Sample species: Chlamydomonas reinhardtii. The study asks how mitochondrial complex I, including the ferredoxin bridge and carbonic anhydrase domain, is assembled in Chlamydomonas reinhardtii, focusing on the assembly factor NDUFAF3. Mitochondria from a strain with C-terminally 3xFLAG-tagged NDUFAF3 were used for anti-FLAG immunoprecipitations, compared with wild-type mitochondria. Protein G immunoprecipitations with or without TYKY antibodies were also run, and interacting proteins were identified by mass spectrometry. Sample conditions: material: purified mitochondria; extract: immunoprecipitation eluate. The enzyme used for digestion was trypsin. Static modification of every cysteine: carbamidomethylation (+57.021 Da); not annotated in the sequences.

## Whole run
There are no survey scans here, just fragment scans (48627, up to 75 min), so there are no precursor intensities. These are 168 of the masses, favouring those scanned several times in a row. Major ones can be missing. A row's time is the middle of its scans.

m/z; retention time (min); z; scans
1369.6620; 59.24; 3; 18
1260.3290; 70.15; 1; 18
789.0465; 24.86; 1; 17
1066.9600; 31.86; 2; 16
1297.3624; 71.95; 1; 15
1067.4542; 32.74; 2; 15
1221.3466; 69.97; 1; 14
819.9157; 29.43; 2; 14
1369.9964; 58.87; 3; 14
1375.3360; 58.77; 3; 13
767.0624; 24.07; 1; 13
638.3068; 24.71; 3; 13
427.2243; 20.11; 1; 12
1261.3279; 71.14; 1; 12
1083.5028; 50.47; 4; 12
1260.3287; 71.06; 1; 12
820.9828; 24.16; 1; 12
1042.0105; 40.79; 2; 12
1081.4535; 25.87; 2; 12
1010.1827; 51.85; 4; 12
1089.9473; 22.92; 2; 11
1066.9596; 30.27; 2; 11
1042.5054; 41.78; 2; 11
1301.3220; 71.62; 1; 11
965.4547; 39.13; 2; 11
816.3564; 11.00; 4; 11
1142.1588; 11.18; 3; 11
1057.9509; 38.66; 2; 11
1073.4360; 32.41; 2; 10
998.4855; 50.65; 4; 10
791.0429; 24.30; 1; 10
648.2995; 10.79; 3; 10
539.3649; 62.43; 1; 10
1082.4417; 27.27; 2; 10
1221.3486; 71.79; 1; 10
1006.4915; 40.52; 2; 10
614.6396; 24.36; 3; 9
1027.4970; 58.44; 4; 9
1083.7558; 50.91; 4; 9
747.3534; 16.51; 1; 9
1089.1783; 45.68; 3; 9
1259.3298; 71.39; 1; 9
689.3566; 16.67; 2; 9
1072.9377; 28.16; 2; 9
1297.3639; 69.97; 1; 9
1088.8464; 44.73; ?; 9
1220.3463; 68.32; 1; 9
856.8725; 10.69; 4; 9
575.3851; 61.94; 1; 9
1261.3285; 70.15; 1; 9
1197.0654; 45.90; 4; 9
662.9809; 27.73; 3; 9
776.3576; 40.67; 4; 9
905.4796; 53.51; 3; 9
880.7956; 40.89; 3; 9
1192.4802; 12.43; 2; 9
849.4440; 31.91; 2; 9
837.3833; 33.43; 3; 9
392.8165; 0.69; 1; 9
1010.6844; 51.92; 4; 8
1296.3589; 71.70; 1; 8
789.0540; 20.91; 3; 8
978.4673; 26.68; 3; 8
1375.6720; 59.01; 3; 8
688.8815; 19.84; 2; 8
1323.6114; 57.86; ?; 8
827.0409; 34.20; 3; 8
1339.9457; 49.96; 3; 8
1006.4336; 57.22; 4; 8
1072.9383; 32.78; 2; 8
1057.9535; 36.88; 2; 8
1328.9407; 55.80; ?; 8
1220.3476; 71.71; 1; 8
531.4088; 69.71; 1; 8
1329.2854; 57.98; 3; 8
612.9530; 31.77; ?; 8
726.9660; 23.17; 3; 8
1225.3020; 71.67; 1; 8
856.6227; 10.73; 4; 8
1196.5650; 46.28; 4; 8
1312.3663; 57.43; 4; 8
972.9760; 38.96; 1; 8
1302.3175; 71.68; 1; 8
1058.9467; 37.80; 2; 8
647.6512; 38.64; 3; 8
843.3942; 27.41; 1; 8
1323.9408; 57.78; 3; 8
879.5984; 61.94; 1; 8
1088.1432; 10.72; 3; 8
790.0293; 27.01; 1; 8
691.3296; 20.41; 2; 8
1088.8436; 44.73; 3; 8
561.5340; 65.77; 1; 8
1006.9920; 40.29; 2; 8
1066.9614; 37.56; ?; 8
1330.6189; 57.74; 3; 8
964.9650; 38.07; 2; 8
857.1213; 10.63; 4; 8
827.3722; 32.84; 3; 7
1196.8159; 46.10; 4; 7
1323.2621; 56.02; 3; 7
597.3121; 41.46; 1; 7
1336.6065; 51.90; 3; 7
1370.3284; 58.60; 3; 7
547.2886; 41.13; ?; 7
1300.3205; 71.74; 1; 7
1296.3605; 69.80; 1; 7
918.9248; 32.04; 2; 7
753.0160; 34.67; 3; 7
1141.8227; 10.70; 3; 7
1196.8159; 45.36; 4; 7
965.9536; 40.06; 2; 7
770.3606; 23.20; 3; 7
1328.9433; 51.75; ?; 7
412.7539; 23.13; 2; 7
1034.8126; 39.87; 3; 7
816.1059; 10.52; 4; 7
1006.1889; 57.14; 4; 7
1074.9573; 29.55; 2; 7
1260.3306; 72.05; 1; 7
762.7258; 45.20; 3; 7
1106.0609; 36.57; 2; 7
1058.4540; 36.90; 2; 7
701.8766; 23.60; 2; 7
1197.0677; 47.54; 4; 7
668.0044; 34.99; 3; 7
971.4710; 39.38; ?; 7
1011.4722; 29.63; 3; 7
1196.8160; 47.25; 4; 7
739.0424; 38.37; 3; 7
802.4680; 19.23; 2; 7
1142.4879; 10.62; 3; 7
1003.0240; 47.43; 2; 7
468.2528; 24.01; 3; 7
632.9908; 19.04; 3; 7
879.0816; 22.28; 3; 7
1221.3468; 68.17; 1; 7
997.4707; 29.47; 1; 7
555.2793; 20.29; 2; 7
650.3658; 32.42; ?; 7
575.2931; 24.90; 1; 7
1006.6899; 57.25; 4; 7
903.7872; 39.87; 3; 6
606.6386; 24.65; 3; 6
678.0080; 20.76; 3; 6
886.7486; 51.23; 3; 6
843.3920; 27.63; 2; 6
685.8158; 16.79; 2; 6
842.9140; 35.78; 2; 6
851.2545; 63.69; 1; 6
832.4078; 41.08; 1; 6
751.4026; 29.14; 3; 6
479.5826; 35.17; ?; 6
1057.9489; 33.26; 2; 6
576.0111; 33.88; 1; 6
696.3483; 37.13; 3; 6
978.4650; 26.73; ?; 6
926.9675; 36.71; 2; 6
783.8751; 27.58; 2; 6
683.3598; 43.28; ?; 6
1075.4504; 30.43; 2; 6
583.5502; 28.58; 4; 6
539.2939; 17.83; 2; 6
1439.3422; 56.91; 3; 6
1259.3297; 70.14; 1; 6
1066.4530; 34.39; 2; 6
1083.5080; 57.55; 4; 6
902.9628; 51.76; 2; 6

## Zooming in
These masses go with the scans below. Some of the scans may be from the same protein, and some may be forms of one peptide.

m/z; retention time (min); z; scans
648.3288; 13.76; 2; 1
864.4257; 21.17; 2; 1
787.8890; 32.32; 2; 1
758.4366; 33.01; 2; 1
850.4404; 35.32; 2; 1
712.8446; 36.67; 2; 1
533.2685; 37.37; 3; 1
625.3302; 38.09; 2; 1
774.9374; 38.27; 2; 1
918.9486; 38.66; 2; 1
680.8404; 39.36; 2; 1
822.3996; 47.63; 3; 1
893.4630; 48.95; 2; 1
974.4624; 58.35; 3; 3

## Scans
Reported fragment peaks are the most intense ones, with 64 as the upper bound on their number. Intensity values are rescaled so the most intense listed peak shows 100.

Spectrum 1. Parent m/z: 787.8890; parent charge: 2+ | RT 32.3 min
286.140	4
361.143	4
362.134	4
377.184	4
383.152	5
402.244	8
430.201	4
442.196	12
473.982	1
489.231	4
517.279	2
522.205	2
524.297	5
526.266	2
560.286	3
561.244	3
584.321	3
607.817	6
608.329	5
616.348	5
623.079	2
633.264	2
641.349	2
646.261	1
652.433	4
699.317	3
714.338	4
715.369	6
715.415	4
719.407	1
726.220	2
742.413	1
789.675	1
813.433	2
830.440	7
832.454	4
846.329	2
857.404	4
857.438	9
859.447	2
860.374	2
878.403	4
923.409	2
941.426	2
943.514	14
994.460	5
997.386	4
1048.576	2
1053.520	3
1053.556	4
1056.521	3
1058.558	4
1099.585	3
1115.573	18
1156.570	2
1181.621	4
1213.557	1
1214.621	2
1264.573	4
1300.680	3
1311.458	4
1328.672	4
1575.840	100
Potential peptides:
  SGESVGDLDVVDGAVR - 99%
Peak identities:
402.244: y4
517.279: y5 +D
616.348: y6 +V
715.415: y7 +V
830.440: y8 +D
943.514: y9 +L
1058.558: y10 +D
1115.573: y11 +G
1214.621: y12 +V
607.817: y12 2+
860.374: b9
442.196: b5-H2O
941.426: b10-H2O
286.140: internal GDL

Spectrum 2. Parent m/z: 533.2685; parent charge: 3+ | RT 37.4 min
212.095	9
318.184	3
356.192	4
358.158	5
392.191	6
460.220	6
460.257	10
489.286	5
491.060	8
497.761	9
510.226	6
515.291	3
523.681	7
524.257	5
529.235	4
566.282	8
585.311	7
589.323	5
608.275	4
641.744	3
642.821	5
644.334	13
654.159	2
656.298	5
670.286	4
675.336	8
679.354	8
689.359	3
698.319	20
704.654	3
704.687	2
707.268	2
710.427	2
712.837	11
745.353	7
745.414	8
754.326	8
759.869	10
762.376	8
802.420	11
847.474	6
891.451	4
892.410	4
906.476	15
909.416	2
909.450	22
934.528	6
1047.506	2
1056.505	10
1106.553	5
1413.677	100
Potential peptides:
  AIEDLFFSKEDQR - 99%
Peak identities:
675.336: y5
762.376: y6 +S
909.450: y7 +F
1056.505: y8 +F
585.311: y9 2+ +L
642.821: y10 2+ +D
1413.677: y11 +E
689.359: b6
529.235: y4-H2O
745.353: y6-NH3
891.451: y7-H2O
892.410: y7-NH3
698.319: y11-H2O 2+

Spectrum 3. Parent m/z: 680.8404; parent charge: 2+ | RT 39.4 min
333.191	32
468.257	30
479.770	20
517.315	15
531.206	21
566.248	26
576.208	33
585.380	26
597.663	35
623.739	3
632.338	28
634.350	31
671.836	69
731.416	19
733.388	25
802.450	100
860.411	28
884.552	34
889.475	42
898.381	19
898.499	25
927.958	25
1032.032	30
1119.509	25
Potential peptides:
  QLDDSAVDALWK - 99%
Peak identities:
333.191: y2 +WK
517.315: y4 +AL
632.338: y5 +D
731.416: y6 +V
802.450: y7 +A
889.475: y8 +S
898.381: b9-NH3
671.836: p-H2O 2+

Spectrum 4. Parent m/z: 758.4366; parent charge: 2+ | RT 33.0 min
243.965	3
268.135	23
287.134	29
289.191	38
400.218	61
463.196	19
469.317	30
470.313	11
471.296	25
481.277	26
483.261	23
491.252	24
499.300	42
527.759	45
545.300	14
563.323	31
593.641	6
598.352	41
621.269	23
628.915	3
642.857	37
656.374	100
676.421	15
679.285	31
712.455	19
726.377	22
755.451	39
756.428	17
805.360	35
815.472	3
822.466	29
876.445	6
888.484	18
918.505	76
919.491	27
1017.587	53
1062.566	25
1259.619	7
Potential peptides:
  LTGQVVYVEGPVVR - 90%
Peak identities:
470.313: y4
656.374: y6 +EG
755.451: y7 +V
918.505: y8 +Y
1017.587: y9 +V
400.218: b4
598.352: b6 +VV
642.857: y12-NH3 2+
481.277: b5-H2O
287.134: internal TGQ
491.252: internal VYVE

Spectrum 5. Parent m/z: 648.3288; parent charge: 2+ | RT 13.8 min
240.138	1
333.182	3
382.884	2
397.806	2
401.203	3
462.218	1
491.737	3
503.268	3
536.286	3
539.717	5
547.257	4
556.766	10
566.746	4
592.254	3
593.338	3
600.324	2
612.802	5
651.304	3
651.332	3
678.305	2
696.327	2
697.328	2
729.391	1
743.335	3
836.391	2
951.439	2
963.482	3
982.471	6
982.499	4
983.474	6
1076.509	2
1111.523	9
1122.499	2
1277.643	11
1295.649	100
Potential peptides:
  ALEGTKFSEGEK - 99%
Peak identities:
333.182: y3 +GEK
462.218: y4 +E
696.327: y6 +FS
982.471: y9 +GTK
491.737: y9 2+
1111.523: y10 +E
612.802: y11 2+ +L
600.324: b6
963.482: b9 +FSE
678.305: y6-H2O
547.257: y10-H2O 2+
729.391: b7-H2O
1295.649: p
983.474: y9 isotope

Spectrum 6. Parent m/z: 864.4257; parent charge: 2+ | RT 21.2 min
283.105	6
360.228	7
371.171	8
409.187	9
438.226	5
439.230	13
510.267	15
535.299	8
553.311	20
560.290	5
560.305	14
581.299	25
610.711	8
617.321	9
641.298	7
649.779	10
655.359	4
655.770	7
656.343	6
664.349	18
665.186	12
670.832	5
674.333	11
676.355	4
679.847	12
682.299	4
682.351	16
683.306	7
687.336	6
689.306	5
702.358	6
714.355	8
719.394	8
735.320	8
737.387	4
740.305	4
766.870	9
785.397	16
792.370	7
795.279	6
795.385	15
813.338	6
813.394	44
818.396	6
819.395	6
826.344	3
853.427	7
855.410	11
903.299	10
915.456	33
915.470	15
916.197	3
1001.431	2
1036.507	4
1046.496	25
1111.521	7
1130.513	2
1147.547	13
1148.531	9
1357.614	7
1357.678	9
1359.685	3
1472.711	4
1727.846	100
Potential peptides:
  AAGGGGPITMPSGGGSPTQK - 90%
Peak identities:
560.305: y5
617.321: y6 +G
818.396: y9 +SGG
915.456: y10 +P
1046.496: y11 +M
1147.547: y12 +T
1357.678: y14 +PI
371.171: b6
581.299: b8 +PI
682.351: b9 +T
813.394: b10 +M
1111.521: b14
656.343: y7-H2O
1130.513: y12-NH3
670.832: y14-NH3 2+
664.349: b9-H2O
795.385: b10-H2O
553.311: a8
785.397: a10
855.410: p-H2O 2+
1727.846: p
819.395: y9 isotope

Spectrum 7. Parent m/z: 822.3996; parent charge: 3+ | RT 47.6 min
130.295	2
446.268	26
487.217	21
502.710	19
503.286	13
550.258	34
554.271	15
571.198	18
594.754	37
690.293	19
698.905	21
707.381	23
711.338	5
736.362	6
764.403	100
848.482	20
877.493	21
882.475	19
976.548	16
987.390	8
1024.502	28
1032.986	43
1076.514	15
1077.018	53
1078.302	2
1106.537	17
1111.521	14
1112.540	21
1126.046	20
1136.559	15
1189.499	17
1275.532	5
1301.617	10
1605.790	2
Potential peptides:
  (+42.01)-TAVSPAEREQMCSVLGGFGADLK - 90%
Peak identities:
446.268: y4
503.286: y5 +G
707.381: y7 +GF
764.403: y8 +G
877.493: y9 +L
976.548: y10 +V
1032.986: y19 2+
1076.514: y20 2+ +S
1126.046: y21 2+ +V
1111.521: b10
1024.502: y19-NH3 2+

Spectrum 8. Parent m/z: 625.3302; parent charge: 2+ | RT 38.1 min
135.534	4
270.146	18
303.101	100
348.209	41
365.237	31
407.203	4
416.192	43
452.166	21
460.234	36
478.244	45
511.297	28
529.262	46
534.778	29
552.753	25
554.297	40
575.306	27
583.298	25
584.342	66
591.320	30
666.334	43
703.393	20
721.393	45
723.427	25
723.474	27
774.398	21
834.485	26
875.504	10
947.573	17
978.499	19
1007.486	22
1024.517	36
Potential peptides:
  (+42.01)-MELLHPTAAPK - 90%
Peak identities:
584.342: y6
721.393: y7 +H
834.485: y8 +L
947.573: y9 +L
303.101: b2 +(+42.01)-ME
416.192: b3 +L
529.262: b4 +L
666.334: b5 +H
703.393: y7-H2O
270.146: internal PTA
407.203: internal HPTA

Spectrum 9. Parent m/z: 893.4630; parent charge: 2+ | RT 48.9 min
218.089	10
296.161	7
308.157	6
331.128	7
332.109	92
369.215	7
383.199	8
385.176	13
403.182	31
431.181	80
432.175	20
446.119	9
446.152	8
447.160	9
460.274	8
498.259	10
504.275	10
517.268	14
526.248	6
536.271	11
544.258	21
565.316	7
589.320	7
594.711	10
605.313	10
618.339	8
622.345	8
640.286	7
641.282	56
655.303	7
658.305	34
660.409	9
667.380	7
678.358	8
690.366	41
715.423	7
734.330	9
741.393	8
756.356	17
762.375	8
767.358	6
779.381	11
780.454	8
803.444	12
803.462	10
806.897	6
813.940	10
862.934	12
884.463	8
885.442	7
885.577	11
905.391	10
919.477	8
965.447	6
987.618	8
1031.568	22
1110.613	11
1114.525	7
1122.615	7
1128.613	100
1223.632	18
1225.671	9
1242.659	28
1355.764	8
Potential peptides:
  TDDVINPLDITEAELK - 99%
Peak identities:
460.274: y4
589.320: y5 +E
690.366: y6 +T
803.444: y7 +I
1031.568: y9 +LD
1128.613: y10 +P
1242.659: y11 +N
1355.764: y12 +I
332.109: b3 +TDD
431.181: b4 +V
544.258: b5 +I
658.305: b6 +N
1110.613: y10-H2O
526.248: b5-H2O
640.286: b6-H2O
641.282: b6-NH3
965.447: b9-H2O
403.182: a4
884.463: p-H2O 2+

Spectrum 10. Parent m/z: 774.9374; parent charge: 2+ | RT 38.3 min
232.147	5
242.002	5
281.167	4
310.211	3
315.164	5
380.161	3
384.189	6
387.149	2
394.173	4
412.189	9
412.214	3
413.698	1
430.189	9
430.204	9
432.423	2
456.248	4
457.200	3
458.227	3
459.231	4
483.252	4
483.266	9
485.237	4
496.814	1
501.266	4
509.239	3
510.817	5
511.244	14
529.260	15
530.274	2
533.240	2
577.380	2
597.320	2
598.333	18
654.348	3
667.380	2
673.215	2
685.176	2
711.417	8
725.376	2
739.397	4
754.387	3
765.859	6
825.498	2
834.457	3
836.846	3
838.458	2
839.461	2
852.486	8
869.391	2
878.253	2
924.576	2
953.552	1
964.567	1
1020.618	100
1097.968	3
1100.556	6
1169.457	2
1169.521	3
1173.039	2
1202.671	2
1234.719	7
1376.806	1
Potential peptides:
  TAAADVPVLLPQTPR - 99%
Peak identities:
598.333: y5
711.417: y6 +L
1020.618: y9 +PVL
510.817: y9 2+
1234.719: y11 +DV
1376.806: y13 +AA
315.164: b4
430.189: b5 +D
529.260: b6 +V
725.376: b8 +PV
838.458: b9 +L
483.266: y4-H2O
412.189: b5-H2O
511.244: b6-H2O
501.266: a6
310.211: internal PVL
839.461: b9 isotope

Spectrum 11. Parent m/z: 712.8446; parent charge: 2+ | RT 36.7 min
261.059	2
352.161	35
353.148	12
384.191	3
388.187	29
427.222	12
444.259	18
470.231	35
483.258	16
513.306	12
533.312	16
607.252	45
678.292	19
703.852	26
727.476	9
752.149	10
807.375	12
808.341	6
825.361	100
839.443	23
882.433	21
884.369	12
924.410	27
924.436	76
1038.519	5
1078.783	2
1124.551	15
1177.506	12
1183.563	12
Potential peptides:
  SGVGSIVFAGDMER - 90%
Peak identities:
607.252: y5
678.292: y6 +A
825.361: y7 +F
924.436: y8 +V
1124.551: y10 +SI
388.187: b5
808.341: y7-NH3
483.258: b6-H2O
703.852: p-H2O 2+

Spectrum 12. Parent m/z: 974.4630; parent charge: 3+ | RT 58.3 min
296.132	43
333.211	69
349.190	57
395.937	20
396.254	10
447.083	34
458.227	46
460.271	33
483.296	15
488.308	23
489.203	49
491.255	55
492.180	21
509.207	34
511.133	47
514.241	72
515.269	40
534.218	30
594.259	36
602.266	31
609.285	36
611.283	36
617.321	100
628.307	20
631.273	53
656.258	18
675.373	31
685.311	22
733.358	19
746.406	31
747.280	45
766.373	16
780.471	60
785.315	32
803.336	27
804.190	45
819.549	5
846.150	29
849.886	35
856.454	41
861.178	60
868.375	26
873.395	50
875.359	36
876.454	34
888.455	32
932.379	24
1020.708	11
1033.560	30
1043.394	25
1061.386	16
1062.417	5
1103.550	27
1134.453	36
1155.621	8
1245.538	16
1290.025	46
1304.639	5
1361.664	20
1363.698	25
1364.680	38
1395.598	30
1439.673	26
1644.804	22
Potential peptides:
  GQEPDEFEEQVAQALFDLEATNAELK - 90%
Peak identities:
460.271: y4
675.373: y6 +TN
746.406: y7 +A
1103.550: y10 +DLE
1363.698: y12 +LF
656.258: b6
803.336: b7 +F
932.379: b8 +E
1061.386: b9 +E
509.207: b5-H2O
785.315: b7-H2O
1043.394: b9-H2O

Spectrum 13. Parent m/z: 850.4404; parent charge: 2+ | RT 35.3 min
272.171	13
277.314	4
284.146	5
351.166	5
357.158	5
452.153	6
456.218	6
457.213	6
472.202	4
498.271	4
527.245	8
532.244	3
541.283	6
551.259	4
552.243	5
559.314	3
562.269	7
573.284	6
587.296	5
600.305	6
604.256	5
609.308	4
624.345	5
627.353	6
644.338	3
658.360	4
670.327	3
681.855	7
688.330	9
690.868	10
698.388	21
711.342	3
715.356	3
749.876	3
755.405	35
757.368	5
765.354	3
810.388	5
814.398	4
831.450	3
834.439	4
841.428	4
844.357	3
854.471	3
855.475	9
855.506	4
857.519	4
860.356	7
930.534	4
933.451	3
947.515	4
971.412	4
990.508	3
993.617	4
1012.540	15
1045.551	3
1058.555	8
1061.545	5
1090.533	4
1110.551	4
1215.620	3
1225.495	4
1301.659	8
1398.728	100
Potential peptides:
  GMLPSTTSAVGSLPEPR - 99%
Peak identities:
272.171: y2 +PR
498.271: y4 +PE
698.388: y6 +SL
755.405: y7 +G
854.471: y8 +V
1012.540: y10 +SA
1301.659: y13 +STT
1398.728: y14 +P
587.296: b6
688.330: b7 +T
690.868: y14-H2O 2+
284.146: b3-H2O
670.327: b7-H2O
757.368: b8-H2O
841.428: p-H2O 2+

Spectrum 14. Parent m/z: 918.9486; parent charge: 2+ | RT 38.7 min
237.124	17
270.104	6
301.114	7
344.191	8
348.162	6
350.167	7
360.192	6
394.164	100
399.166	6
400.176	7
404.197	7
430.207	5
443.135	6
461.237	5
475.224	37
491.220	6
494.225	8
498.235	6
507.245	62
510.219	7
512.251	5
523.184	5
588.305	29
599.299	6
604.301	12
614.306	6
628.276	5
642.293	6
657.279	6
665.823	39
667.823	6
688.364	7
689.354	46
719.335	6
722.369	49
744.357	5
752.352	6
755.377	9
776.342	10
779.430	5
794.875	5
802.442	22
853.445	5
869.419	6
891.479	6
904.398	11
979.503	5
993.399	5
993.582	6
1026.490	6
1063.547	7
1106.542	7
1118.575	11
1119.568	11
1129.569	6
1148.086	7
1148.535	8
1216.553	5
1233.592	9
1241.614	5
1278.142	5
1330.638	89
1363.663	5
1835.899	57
Potential peptides:
  TYELPDGQMITIGNER - 99%
Peak identities:
475.224: y4
588.305: y5 +I
689.354: y6 +T
802.442: y7 +I
1118.575: y10 +GQM
1233.592: y11 +D
1330.638: y12 +P
665.823: y12 2+
722.369: y13 2+ +L
394.164: b3 +TYE
507.245: b4 +L
604.301: b5 +P
719.335: b6 +D
776.342: b7 +G
904.398: b8 +Q
1148.535: b10 +MI
1216.553: y11-NH3
237.124: a2
301.114: internal DGQ
642.293: internal PDGQMI

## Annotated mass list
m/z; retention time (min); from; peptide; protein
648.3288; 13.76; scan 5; ALEGTKFSEGEK; Uncharacterized protein (A0A2K3E3K1)
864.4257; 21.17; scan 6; AAGGGGPITMPSGGGSPTQK; FLA10
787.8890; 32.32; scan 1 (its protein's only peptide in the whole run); SGESVGDLDVVDGAVR; Patatin (A0A2K3DMS3) (rests on one peptide)
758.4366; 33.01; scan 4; LTGQVVYVEGPVVR; HotDog ACOT-type domain-containing protein (A0A2K3CUX0)
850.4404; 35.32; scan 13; GMLPSTTSAVGSLPEPR; Chloroplast vesicle-inducing protein in plastids 1 (Q66YD0)
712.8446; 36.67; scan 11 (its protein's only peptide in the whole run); SGVGSIVFAGDMER; Uncharacterized protein (A0A2K3DZM7) (rests on one peptide)
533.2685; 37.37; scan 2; AIEDLFFSKEDQR; Uncharacterized protein (A0A2K3E3K1)
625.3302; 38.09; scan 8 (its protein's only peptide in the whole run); (+42.01)-MELLHPTAAPK; Uncharacterized protein (A8J383) (rests on one peptide)
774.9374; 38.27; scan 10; TAAADVPVLLPQTPR; HotDog ACOT-type domain-containing protein (A0A2K3CUX0)
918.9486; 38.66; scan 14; TYELPDGQMITIGNER; Actin (P53498)
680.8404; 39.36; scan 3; QLDDSAVDALWK; Uncharacterized protein (A0A2K3DYA4)
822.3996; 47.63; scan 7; (+42.01)-TAVSPAEREQMCSVLGGFGADLK; Uncharacterized protein (A0A2K3DYA4)
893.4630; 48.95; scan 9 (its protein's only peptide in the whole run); TDDVINPLDITEAELK; UspA domain-containing protein (A0A2K3DZW6) (rests on one peptide)
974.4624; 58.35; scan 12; GQEPDEFEEQVAQALFDLEATNAELK; 40S ribosomal protein S7 (A8JGI9)

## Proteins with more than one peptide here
- Scans 2 and 5: 2 peptides of Uncharacterized protein (CHLRE_02g119550v5, A0A2K3E3K1). These scans cover residues 6-30 of its 87 residues.
- Scans 3 and 7: 2 peptides of Uncharacterized protein (CHLRE_03g190311v5, A0A2K3DYA4). These scans cover residues 2-36 of its 134 residues.
- Scans 4 and 10: 2 peptides of HotDog ACOT-type domain-containing protein (CHLRE_16g683350v5, A0A2K3CUX0). These scans cover residues 311-325 and 459-472 of its 544 residues.